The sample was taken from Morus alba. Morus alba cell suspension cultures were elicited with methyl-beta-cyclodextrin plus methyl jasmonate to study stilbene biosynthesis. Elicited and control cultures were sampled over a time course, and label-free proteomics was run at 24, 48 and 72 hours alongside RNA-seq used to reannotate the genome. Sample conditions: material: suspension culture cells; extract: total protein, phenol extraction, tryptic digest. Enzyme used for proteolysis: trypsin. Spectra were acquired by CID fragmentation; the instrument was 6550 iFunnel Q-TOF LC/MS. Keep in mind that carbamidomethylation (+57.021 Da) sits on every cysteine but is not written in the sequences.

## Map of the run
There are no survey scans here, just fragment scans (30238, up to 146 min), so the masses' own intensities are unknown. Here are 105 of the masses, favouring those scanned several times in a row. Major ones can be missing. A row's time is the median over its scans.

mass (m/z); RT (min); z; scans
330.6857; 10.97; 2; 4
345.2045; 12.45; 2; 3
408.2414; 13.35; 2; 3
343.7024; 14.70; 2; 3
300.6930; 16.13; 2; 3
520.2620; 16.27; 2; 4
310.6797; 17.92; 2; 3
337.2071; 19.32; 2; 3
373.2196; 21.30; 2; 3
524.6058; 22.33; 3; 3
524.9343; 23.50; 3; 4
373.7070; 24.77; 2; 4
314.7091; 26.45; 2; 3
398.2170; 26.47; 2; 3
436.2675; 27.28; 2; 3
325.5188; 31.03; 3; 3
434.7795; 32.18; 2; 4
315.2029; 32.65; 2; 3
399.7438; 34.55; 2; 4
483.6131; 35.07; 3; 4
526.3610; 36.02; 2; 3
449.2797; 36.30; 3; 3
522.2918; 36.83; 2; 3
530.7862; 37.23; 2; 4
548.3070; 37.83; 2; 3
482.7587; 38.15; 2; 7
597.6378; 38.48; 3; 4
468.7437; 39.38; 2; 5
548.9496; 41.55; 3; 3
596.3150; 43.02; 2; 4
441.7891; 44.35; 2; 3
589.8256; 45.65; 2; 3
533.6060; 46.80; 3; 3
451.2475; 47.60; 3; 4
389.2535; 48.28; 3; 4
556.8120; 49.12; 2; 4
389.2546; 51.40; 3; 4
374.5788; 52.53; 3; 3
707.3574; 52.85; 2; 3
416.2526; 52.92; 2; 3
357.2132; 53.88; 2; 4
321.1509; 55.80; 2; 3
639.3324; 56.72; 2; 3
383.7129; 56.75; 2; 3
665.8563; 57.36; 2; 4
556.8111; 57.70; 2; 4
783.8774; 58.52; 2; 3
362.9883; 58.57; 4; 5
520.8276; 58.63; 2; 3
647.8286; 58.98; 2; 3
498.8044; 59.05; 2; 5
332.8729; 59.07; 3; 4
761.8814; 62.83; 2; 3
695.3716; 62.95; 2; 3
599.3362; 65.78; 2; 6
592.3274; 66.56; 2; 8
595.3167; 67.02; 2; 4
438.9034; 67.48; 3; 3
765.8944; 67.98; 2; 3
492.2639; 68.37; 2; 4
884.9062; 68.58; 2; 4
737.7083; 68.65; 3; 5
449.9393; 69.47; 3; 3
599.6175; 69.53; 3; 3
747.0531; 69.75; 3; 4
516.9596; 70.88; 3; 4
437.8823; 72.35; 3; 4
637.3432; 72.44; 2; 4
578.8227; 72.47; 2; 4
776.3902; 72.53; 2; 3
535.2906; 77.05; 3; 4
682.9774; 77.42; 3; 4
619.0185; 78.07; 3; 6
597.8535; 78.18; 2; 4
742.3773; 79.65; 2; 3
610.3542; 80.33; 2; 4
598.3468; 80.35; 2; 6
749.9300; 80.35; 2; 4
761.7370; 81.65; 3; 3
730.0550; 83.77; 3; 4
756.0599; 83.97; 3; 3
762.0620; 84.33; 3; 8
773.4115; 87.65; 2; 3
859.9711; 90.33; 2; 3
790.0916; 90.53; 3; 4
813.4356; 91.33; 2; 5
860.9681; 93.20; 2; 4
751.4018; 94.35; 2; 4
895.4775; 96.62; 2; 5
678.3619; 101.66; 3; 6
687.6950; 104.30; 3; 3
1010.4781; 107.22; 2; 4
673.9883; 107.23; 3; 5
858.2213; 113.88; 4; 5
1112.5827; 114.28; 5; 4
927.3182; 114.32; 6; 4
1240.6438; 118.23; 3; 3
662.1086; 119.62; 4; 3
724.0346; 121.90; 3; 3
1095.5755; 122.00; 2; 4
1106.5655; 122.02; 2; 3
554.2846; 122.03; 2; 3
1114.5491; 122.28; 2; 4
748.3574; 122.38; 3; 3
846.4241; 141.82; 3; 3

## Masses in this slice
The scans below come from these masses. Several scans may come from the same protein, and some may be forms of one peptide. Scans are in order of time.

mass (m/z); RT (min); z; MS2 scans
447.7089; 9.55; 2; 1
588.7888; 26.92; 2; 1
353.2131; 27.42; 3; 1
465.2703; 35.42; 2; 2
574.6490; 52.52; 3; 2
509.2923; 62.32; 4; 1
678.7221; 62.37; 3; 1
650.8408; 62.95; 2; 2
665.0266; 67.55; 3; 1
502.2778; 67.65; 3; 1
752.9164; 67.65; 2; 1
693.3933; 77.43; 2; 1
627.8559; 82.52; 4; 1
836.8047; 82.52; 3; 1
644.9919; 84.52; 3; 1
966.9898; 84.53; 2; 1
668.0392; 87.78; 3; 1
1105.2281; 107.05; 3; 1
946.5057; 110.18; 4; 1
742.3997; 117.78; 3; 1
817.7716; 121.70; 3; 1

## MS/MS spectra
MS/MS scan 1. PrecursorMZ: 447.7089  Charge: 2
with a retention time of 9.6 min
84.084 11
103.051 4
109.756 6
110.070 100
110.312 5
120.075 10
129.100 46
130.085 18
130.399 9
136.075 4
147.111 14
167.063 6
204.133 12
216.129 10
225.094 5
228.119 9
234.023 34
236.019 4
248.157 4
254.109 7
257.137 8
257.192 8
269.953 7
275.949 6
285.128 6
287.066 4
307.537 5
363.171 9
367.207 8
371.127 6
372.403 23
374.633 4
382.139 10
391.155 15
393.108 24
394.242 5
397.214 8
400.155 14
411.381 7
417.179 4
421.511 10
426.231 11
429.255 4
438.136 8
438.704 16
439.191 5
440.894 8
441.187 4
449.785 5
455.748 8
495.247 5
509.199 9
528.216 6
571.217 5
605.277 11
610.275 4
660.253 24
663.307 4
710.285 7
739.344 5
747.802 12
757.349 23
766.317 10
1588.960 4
Match: HFDQYGK (near certain)
Assigned peaks: 110.070 = imm(H), 129.100 = y1-H2O, 130.085 = y1-NH3, 136.075 = imm(Y), 147.111 = y1, 204.133 = y2, 257.137 = a2, 285.128 = b2, 382.139 = b3-H2O, 391.155 = int. FDQ, 400.155 = b3, 438.704 = precursor-H2O++, 439.191 = precursor-NH3++, 495.247 = y4, 528.216 = b4, 610.275 = y5, 739.344 = y6-H2O, 757.349 = y6

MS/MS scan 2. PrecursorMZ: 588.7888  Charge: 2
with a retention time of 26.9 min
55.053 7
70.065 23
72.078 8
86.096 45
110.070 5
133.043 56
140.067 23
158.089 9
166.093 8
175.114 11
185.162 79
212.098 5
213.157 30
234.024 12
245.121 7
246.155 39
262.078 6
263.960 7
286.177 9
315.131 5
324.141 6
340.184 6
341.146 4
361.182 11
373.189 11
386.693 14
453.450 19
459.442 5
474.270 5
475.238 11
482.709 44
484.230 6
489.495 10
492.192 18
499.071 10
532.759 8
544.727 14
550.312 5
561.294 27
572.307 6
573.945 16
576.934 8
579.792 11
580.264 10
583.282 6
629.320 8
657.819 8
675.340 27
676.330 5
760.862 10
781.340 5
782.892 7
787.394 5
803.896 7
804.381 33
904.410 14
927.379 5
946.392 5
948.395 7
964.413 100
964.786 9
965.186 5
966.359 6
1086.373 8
Match: IVCENSLDAR (near certain)
Assigned peaks: 86.096 = imm(L/I), 133.043 = imm(C(cam)), 158.089 = y1-NH3, 185.162 = a2, 213.157 = b2, 246.155 = y2, 361.182 = y3, 373.189 = b3, 474.270 = y4, 482.709 = y8++, 561.294 = y5, 675.340 = y6, 804.381 = y7, 964.413 = y8

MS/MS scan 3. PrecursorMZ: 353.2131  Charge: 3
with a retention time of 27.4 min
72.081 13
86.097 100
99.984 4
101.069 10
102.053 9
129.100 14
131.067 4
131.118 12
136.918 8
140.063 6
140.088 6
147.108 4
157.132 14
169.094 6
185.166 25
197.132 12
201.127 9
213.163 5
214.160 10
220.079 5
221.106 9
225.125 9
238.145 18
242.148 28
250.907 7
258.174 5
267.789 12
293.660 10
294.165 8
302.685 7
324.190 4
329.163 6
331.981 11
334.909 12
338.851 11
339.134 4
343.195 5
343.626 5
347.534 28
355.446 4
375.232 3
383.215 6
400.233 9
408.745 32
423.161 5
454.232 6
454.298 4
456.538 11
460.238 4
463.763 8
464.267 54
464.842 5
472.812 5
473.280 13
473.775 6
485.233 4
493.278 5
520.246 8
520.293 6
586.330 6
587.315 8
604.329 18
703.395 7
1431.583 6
Match: LQLVEAEKK (very likely)
Assigned peaks: 72.081 = imm(V), 86.097 = imm(L/I), 101.069 = imm(Q), 102.053 = imm(E), 129.100 = y1-H2O, 225.125 = b2-NH3, 238.145 = y4++, 242.148 = b2, 293.660 = y5-H2O++, 343.195 = y6-H2O++, 347.534 = precursor-NH3+++, 400.233 = y7-NH3++, 408.745 = y7++, 454.298 = b4, 463.763 = y8-H2O++, 464.267 = y8-NH3++, 604.329 = y5, 703.395 = y6

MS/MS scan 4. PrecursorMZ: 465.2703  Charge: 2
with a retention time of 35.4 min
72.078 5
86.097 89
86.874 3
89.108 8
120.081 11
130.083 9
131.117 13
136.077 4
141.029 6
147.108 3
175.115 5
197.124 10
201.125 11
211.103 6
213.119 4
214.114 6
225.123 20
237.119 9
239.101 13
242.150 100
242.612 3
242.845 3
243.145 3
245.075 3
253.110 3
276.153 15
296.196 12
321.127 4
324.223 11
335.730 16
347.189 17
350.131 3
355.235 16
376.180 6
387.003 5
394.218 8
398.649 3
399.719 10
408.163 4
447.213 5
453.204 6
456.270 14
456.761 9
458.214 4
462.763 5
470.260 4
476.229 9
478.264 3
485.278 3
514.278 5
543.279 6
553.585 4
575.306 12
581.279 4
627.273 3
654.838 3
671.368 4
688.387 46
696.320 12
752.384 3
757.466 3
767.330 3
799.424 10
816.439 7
Relative to scan 3, the neutral mass is about 128.09 Da lighter. Recurring here: that scan's b2. Shifted by that mass: scan 3's y5 to 476.229 (y4 here), y6 to 575.306 (y5 here).
Match: LQLVEAEK (near certain)
Assigned peaks: 72.078 = imm(V), 86.097 = imm(L/I), 225.123 = b2-NH3, 242.150 = b2, 276.153 = y2, 347.189 = y3, 355.235 = b3, 399.719 = y7-H2O++, 456.270 = precursor-H2O++, 456.761 = precursor-NH3++, 470.260 = int. QLVE, 476.229 = y4, 575.306 = y5, 671.368 = y6-NH3, 688.387 = y6, 799.424 = y7-NH3, 816.439 = y7

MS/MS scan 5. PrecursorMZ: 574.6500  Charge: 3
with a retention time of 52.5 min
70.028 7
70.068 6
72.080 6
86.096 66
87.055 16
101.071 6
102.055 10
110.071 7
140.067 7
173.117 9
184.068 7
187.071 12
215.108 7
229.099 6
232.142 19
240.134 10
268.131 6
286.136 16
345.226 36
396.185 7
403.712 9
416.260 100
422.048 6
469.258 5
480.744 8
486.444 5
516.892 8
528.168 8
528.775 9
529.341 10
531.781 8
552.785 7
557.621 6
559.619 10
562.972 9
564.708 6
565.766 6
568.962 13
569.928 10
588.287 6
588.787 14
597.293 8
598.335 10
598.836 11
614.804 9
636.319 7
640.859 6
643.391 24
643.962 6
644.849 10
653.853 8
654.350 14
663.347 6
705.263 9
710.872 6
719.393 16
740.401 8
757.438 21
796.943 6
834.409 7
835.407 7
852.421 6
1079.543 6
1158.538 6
Match: no confident match

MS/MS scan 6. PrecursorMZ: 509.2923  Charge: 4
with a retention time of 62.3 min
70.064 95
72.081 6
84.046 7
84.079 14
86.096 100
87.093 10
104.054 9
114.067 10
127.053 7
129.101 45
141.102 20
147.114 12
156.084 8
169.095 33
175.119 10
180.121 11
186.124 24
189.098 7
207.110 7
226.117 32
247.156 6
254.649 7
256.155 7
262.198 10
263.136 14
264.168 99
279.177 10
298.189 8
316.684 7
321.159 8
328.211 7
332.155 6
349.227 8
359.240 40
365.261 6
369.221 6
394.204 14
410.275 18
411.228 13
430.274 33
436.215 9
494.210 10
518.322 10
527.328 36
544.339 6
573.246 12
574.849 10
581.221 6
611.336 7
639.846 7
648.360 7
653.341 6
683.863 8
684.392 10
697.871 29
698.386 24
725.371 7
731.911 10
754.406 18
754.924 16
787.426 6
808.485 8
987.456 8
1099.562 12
Match: GKPQPSFEQVKPALPALAR (near certain)
Assigned peaks: 70.064 = imm(P), 72.081 = imm(V), 84.079 = imm(K-NH3), 86.096 = imm(L/I), 169.095 = b2-NH3, 175.119 = y1, 180.121 = y3++, 186.124 = b2, 226.117 = int. PQ, 254.649 = b5++, 264.168 = y5++, 359.240 = y3, 394.204 = b4-NH3, 410.275 = int. KPAL, 411.228 = b4, 430.274 = y4, 436.215 = b8++, 527.328 = y5, 653.341 = b12-H2O++, 697.871 = b13++, 725.371 = b7-NH3, 754.406 = b14++, 754.924 = y14-H2O++

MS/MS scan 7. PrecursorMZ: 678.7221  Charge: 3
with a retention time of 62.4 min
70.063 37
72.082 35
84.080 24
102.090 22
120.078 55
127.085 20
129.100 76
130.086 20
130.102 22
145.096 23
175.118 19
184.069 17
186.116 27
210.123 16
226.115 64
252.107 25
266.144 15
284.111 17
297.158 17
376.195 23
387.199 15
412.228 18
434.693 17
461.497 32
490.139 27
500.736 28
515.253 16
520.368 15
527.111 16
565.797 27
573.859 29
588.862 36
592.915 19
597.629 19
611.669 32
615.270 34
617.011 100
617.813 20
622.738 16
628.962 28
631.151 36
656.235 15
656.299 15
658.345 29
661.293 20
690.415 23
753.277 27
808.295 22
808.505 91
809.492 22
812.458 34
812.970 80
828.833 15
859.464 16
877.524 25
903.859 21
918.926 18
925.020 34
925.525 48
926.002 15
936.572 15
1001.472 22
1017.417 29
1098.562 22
Match: GKPQPSFEQVKPALPALAR (very likely)
Assigned peaks: 70.063 = imm(P), 72.082 = imm(V), 84.080 = imm(K-NH3), 120.078 = imm(F), 175.118 = y1, 573.859 = y11-NH3++, 617.011 = y17+++, 808.505 = y8, 812.458 = y15++, 925.020 = y17++, 925.525 = y17++ isotope, 1098.562 = b10

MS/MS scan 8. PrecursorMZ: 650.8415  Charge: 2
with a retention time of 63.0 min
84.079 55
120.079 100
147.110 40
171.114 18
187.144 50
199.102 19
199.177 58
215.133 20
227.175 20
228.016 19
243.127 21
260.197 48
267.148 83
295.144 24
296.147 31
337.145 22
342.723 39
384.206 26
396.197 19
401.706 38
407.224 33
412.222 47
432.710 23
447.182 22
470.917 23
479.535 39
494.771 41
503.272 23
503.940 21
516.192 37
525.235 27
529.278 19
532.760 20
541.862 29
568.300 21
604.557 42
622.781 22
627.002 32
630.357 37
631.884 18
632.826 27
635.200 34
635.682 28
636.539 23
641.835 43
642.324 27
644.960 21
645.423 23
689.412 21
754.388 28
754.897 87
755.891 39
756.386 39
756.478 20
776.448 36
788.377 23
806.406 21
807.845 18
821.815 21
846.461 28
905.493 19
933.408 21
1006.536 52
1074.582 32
Match: FFTESSGATLLK (near certain)
Assigned peaks: 120.079 = imm(F), 147.110 = y1, 260.197 = y2, 267.148 = a2, 295.144 = b2, 396.197 = b3, 494.771 = y10-H2O++, 525.235 = b4, 568.300 = y11-H2O++, 641.835 = precursor-H2O++, 642.324 = precursor-NH3++, 689.412 = y7, 776.448 = y8, 905.493 = y9, 1006.536 = y10

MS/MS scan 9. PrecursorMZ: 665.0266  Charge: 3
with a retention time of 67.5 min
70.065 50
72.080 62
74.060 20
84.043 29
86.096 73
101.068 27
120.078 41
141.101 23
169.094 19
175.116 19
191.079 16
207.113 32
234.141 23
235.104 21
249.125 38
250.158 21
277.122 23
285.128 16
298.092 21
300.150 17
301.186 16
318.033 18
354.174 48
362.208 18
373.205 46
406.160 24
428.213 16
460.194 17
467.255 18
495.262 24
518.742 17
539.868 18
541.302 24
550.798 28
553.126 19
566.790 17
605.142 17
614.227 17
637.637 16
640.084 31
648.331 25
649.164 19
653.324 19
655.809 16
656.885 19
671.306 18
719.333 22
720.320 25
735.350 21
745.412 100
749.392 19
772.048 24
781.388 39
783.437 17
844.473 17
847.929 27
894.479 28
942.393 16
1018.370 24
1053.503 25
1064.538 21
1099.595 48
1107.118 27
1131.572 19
Match: EGLQPQQLPASVPTSALEK (very likely)
Assigned peaks: 70.065 = imm(P), 72.080 = imm(V), 74.060 = y1++, 84.043 = imm(E-H2O), 86.096 = imm(L/I), 300.150 = b3, 354.174 = int. QPQ, 373.205 = y7++, 428.213 = b4, 541.302 = y11-H2O++, 653.324 = b6, 745.412 = y7, 781.388 = b7, 783.437 = y15++, 844.473 = y8, 894.479 = b8, 1099.595 = y11, 1131.572 = b11-H2O

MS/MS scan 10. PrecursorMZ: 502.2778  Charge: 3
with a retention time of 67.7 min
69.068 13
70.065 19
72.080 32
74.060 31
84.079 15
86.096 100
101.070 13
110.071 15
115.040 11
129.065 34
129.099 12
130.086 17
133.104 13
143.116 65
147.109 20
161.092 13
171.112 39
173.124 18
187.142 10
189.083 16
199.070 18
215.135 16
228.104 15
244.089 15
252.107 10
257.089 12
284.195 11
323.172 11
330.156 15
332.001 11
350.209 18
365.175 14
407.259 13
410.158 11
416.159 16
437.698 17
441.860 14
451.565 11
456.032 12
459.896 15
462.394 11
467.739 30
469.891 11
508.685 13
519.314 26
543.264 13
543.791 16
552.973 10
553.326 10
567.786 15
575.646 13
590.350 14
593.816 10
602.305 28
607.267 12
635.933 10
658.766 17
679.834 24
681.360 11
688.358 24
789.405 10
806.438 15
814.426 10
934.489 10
Match: GLITSVQDTASSVVK (near certain)
Assigned peaks: 72.080 = imm(V), 74.060 = y1++, 84.079 = imm(K-NH3), 86.096 = imm(L/I), 101.070 = imm(Q), 130.086 = y1-NH3, 143.116 = a2, 171.112 = b2, 284.195 = b3, 467.739 = y9++, 519.314 = y5, 553.326 = b6-H2O, 590.350 = y6, 602.305 = y12-H2O++, 789.405 = y8-NH3, 806.438 = y8, 814.426 = b8, 934.489 = y9

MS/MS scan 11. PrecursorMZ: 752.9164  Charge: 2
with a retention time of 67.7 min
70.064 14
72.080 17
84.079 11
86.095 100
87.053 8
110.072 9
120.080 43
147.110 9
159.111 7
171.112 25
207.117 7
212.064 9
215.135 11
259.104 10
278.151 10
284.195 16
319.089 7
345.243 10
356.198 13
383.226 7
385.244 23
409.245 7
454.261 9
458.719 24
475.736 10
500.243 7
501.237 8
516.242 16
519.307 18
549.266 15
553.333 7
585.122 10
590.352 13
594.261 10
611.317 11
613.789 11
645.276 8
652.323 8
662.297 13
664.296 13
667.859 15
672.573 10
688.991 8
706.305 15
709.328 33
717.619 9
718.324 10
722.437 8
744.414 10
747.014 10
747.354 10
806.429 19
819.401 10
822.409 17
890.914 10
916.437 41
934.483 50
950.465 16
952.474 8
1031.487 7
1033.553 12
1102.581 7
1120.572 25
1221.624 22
Same neutral mass as scan 10, at another charge and at about the same time. The peaks in common include scan 10's b2, b3, y5, y6, y8 and y9.
Match: GLITSVQDTASSVVK (near certain)
Assigned peaks: 72.080 = imm(V), 86.095 = imm(L/I), 171.112 = b2, 284.195 = b3, 345.243 = y3, 385.244 = b4, 454.261 = b5-H2O, 519.307 = y5, 553.333 = b6-H2O, 590.352 = y6, 611.317 = y12++, 667.859 = y13++, 744.414 = precursor-NH3++, 806.429 = y8, 934.483 = y9, 1033.553 = y10, 1102.581 = y11-H2O, 1120.572 = y11, 1221.624 = y12

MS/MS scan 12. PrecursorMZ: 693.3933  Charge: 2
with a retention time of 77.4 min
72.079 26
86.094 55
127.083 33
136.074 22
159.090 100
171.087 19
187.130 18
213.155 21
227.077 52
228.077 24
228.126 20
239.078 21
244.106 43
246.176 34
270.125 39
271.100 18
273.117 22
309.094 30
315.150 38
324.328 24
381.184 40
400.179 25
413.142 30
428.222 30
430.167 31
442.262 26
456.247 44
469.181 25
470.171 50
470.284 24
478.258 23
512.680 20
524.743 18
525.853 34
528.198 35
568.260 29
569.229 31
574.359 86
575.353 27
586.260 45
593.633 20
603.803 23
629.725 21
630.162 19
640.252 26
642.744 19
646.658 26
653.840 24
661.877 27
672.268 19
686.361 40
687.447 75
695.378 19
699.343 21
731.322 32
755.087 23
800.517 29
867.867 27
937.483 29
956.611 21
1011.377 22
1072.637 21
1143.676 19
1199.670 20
Match: WGADGVIIGSAIVK (very likely)
Assigned peaks: 72.079 = imm(V), 86.094 = imm(L/I), 159.090 = imm(W), 244.106 = b2, 315.150 = b3, 430.167 = b4, 469.181 = b5-H2O, 568.260 = b6-H2O, 574.359 = y6, 586.260 = b6, 687.447 = y7, 699.343 = b7, 800.517 = y8, 956.611 = y10

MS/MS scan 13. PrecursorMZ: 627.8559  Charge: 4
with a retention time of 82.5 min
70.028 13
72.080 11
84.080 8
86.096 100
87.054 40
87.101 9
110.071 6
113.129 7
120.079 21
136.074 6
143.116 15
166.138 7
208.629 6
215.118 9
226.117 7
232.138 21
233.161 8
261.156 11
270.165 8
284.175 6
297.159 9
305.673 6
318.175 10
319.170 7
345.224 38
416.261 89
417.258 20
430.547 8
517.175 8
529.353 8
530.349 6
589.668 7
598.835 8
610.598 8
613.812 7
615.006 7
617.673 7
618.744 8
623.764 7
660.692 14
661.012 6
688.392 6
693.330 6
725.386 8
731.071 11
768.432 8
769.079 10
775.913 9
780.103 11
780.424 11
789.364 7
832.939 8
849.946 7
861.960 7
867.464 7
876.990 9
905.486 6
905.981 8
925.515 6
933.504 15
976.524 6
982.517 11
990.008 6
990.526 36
Match: GLFIIDKE[+14.0157]GVIQHSTVNNLAIGR (long shot); GLFIIDK[+14.0157]EGVIQHSTVNNLAIGR (long shot); GLFIID[+14.0157]KEGVIQHSTVNNLAIGR (long shot)
Same sequence; the site is what is uncertain.
Assigned peaks for the leading candidate: 72.080 = imm(V), 84.080 = imm(K-NH3), 86.096 = imm(L/I), 87.054 = imm(N), 87.101 = imm(L/I) isotope, 110.071 = imm(H), 120.079 = imm(F), 143.116 = a2, 232.138 = y2, 318.175 = b3, 345.224 = y3, 416.261 = y4, 529.353 = y5, 660.692 = b18+++, 731.071 = y20+++, 780.103 = y21+++, 925.515 = y17++, 933.504 = b17++, 990.526 = b18++

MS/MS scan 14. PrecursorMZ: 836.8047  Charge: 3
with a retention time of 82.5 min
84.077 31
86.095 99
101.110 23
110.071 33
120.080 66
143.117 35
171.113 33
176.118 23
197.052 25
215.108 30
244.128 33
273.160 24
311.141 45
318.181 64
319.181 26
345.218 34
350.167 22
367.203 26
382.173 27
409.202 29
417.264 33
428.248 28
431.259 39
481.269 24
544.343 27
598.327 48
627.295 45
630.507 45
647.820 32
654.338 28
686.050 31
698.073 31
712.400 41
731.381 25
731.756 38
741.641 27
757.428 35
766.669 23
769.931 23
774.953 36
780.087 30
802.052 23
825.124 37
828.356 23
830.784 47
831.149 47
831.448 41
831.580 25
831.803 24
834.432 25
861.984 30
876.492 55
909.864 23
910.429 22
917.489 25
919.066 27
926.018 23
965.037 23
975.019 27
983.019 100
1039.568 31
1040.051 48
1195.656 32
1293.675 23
Match: unassigned

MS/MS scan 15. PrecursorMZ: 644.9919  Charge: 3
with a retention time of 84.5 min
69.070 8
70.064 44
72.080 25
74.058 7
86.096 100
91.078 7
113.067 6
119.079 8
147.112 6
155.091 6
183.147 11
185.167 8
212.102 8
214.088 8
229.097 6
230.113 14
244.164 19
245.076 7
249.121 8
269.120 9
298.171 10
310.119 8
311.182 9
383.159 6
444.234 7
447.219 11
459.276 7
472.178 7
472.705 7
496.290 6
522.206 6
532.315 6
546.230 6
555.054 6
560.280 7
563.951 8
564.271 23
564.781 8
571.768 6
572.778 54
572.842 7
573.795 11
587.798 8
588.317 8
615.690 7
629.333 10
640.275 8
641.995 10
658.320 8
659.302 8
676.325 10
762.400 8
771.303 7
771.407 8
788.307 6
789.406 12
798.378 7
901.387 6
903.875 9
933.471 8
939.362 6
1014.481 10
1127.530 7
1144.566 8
Match: TQFEGLLPNGNFEELPK (very likely)
Assigned peaks: 70.064 = imm(P), 74.058 = y1++, 86.096 = imm(L/I), 147.112 = y1, 212.102 = b2-H2O, 230.113 = b2, 244.164 = y2, 447.219 = int. FEGL, 564.271 = y10-NH3++, 572.778 = y10++, 629.333 = y11++, 658.320 = b6-H2O, 659.302 = b6-NH3, 676.325 = b6, 762.400 = y6, 771.407 = b7-H2O, 789.406 = b7, 933.471 = y8, 1127.530 = y10-NH3, 1144.566 = y10

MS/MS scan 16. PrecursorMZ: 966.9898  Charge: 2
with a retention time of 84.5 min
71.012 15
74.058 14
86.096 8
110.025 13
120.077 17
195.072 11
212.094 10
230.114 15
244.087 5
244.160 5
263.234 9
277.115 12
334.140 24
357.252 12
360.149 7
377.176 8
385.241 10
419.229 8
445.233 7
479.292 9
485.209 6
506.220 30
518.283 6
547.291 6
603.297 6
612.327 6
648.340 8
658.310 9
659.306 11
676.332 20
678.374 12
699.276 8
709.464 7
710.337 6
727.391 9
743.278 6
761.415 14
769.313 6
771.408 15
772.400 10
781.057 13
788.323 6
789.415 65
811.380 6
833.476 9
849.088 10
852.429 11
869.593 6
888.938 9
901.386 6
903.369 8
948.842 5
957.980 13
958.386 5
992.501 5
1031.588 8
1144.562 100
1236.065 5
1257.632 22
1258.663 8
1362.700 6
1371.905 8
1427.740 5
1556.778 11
The same neutral mass as scan 15, at another charge and at about the same time. The peaks in common include scan 15's b2, b6, b7, y2 and y10.
Match: TQFEGLLPNGNFEELPK (very likely)
Assigned peaks: 74.058 = a1, 86.096 = imm(L/I), 120.077 = imm(F), 230.114 = b2, 244.160 = y2, 277.115 = int. FE, 334.140 = int. FEG, 357.252 = y3, 360.149 = b3-NH3, 377.176 = b3, 506.220 = b4, 658.310 = b6-H2O, 659.306 = b6-NH3, 676.332 = b6, 761.415 = a7, 771.408 = b7-H2O, 772.400 = b7-NH3, 789.415 = b7, 852.429 = y15++, 957.980 = precursor-H2O++, 1144.562 = y10, 1257.632 = y11, 1427.740 = y13, 1556.778 = y14

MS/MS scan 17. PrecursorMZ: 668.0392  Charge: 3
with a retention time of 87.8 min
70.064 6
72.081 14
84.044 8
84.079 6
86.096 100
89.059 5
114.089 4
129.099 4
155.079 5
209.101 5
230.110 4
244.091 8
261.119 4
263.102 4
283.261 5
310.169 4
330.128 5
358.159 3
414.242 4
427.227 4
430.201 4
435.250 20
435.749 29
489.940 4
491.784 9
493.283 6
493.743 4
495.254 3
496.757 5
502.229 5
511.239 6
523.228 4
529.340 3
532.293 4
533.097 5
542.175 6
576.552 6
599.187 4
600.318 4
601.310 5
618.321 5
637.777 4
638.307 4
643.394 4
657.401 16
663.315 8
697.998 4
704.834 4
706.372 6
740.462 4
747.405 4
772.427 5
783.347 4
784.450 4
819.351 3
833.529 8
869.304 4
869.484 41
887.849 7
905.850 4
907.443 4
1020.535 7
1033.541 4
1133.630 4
Match: SISK[+43.0058]AYDVLIPDQGIALR (long shot); [+43.0058]-SISKAYDVLIPDQGIALR (long shot)
Same sequence; the site is what is uncertain.
Assigned peaks for the leading candidate: 70.064 = imm(P), 72.081 = imm(V), 84.044 = imm(Q-NH3), 86.096 = imm(L/I), 244.091 = int. DQ, 435.250 = y8++, 491.784 = y9++, 529.340 = y5, 657.401 = y6, 772.427 = y7, 869.484 = y8, 907.443 = b8, 1020.535 = b9, 1133.630 = b10

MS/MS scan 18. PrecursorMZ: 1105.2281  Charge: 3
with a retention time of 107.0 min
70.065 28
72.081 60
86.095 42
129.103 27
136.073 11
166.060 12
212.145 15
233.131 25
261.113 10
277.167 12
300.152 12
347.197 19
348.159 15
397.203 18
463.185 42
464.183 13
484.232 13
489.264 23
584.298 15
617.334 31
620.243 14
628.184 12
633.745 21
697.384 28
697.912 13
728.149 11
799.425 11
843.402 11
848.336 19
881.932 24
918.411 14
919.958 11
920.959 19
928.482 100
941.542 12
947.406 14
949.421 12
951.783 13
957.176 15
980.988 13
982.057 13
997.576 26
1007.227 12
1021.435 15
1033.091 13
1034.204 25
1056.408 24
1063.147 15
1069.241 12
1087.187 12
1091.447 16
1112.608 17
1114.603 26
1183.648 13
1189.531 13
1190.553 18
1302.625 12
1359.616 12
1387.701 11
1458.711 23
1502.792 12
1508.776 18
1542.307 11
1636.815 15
Match: unassigned

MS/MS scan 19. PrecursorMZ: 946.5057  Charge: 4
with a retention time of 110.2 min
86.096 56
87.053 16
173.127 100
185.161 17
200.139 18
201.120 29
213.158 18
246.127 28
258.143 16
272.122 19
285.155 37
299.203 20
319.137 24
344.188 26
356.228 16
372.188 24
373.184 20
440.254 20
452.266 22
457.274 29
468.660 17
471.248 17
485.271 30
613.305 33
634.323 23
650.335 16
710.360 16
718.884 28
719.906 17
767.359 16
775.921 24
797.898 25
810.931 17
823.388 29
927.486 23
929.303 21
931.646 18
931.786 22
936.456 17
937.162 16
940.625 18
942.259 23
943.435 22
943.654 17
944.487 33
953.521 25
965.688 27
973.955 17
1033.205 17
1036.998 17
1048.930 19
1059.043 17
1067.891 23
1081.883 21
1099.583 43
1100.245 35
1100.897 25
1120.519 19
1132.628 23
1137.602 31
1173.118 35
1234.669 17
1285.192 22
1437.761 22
Match: TVGNIVTGDDLQTQ[+0.9840]VIIQHQALPCLLNLLNTNHK picked at isotope +1 (long shot); TVGNIVTGDDLQTQVIIQHQALPCLLN[+0.9840]LLNTNHK picked at isotope +1 (long shot); TVGNIVTGDDLQTQVIIQ[+0.9840]HQALPCLLNLLNTNHK picked at isotope +1 (long shot); TVGNIVTGDDLQTQVIIQHQ[+0.9840]ALPCLLNLLNTNHK picked at isotope +1 (long shot)
Assigned peaks for the leading candidate: 86.096 = imm(L/I), 173.127 = a2, 201.120 = b2, 258.143 = b3, 285.155 = int. GNI, 372.188 = b4, 457.274 = a5, 485.271 = b5, 613.305 = y5, 718.884 = y12++, 953.521 = y8, 1033.205 = y27+++, 1137.602 = y30+++, 1234.669 = y21++, 1285.192 = y22++

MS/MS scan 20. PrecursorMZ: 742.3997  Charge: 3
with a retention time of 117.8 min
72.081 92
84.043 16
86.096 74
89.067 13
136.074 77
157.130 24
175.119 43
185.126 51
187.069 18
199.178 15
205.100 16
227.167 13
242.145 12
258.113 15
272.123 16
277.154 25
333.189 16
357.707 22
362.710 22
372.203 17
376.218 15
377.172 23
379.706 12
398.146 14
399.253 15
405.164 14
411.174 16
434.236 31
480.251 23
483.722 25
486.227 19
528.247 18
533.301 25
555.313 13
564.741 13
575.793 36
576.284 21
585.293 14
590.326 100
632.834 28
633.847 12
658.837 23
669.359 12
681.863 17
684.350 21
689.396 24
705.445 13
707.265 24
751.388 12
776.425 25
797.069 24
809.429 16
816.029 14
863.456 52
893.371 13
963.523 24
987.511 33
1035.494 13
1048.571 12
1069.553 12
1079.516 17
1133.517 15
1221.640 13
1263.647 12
Match: AIVEAAEGFVYLVSSVGVTGTR (near certain)
Assigned peaks: 72.081 = imm(V), 84.043 = imm(E-H2O), 86.096 = imm(L/I), 136.074 = imm(Y), 157.130 = a2, 175.119 = y1, 185.126 = b2, 187.069 = int. EG, 272.123 = int. EAA, 277.154 = int. YL, 333.189 = y3, 379.706 = y8-H2O++, 434.236 = y4, 533.301 = y5, 555.313 = b6, 590.326 = y6, 684.350 = b7, 689.396 = y7, 776.425 = y8, 863.456 = y9, 987.511 = b10, 1221.640 = y12-NH3, 1263.647 = b12

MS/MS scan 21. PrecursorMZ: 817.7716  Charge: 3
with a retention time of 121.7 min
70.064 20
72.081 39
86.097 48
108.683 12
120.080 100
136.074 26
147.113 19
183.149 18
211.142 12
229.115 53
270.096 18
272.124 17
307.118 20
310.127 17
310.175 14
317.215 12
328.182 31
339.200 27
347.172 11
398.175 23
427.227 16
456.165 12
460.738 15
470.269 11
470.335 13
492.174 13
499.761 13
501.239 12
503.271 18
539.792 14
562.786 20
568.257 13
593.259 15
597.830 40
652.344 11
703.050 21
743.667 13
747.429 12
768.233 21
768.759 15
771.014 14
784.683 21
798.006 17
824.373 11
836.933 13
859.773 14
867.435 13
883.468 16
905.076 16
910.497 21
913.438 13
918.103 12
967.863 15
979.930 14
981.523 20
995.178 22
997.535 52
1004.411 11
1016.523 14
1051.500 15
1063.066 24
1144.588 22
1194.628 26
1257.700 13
Match: EVVPQLSCPIALFSYYNPILK (near certain)
Assigned peaks: 70.064 = imm(P), 72.081 = imm(V), 86.097 = imm(L/I), 120.080 = imm(F), 136.074 = imm(Y), 147.113 = y1, 183.149 = int. PI-CO, 211.142 = int. PI, 229.115 = b2, 310.175 = b3-H2O, 328.182 = b3, 339.200 = int. PQL, 470.335 = y4, 747.429 = y6, 910.497 = y7, 913.438 = b8, 997.535 = y8, 1144.588 = y9, 1194.628 = b11, 1257.700 = y10

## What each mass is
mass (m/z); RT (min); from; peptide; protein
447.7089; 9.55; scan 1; HFDQYGK; Arginine/serine-rich-splicing factor RSP40 (W9S7E2)
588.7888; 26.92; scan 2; IVCENSLDAR; V-type proton ATPase subunit E (W9RQ18)
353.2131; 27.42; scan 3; LQLVEAEKK; V-type proton ATPase subunit E (W9RQ18)
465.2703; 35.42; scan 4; LQLVEAEK; V-type proton ATPase subunit E (W9RQ18)
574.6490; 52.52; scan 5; not assigned; -
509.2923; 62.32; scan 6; GKPQPSFEQVKPALPALAR; Importin subunit alpha (W9R5N1)
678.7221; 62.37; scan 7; GKPQPSFEQVKPALPALAR; Importin subunit alpha (W9R5N1)
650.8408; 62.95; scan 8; FFTESSGATLLK; non-reducing end alpha-L-arabinofuranosidase (W9SI03)
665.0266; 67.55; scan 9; EGLQPQQLPASVPTSALEK; Importin subunit alpha (W9R5N1)
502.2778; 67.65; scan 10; GLITSVQDTASSVVK; Plastid-lipid-associated protein (W9R965)
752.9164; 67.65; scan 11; GLITSVQDTASSVVK; Plastid-lipid-associated protein (W9R965)
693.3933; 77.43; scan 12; WGADGVIIGSAIVK; Indole-3-glycerol phosphate lyase (W9QCL1)
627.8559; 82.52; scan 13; GLFIIDKE[+14.0157]GVIQHSTVNNLAIGR (only a guess); thioredoxin-dependent peroxiredoxin (W9S0A5), if the peptide is right
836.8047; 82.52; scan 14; not assigned; -
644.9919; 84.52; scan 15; TQFEGLLPNGNFEELPK; DUF642 domain-containing protein (W9RT32)
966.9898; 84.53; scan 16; TQFEGLLPNGNFEELPK; DUF642 domain-containing protein (W9RT32)
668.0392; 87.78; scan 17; SISK[+43.0058]AYDVLIPDQGIALR (only a guess); thioredoxin-dependent peroxiredoxin (W9S0A5), if the peptide is right
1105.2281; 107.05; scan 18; not assigned; -
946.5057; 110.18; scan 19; TVGNIVTGDDLQTQ[+0.9840]VIIQHQALPCLLNLLNTNHK picked at isotope +1 (only a guess); Importin subunit alpha (W9R5N1), if the peptide is right
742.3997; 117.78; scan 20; AIVEAAEGFVYLVSSVGVTGTR; Indole-3-glycerol phosphate lyase (W9QCL1)
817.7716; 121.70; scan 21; EVVPQLSCPIALFSYYNPILK; Indole-3-glycerol phosphate lyase (W9QCL1)

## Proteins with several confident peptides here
- Scans 2, 3 and 4: 3 peptides of V-type proton ATPase subunit E (L484_012086, W9RQ18, Morus notabilis). These scans cover residues 41-49 and 198-207 of its 230 residues.
- Scans 6, 7 and 9: 2 peptides of Importin subunit alpha (L484_006217, W9R5N1, Morus notabilis). These scans cover residues 51-69 and 231-249 of its 530 residues. Scan 19 may belong here too.
- Scans 12, 20 and 21: 3 peptides of Indole-3-glycerol phosphate lyase (L484_012558, W9QCL1, Morus notabilis). These scans cover residues 161-181, 238-259 and 299-312 of its 339 residues.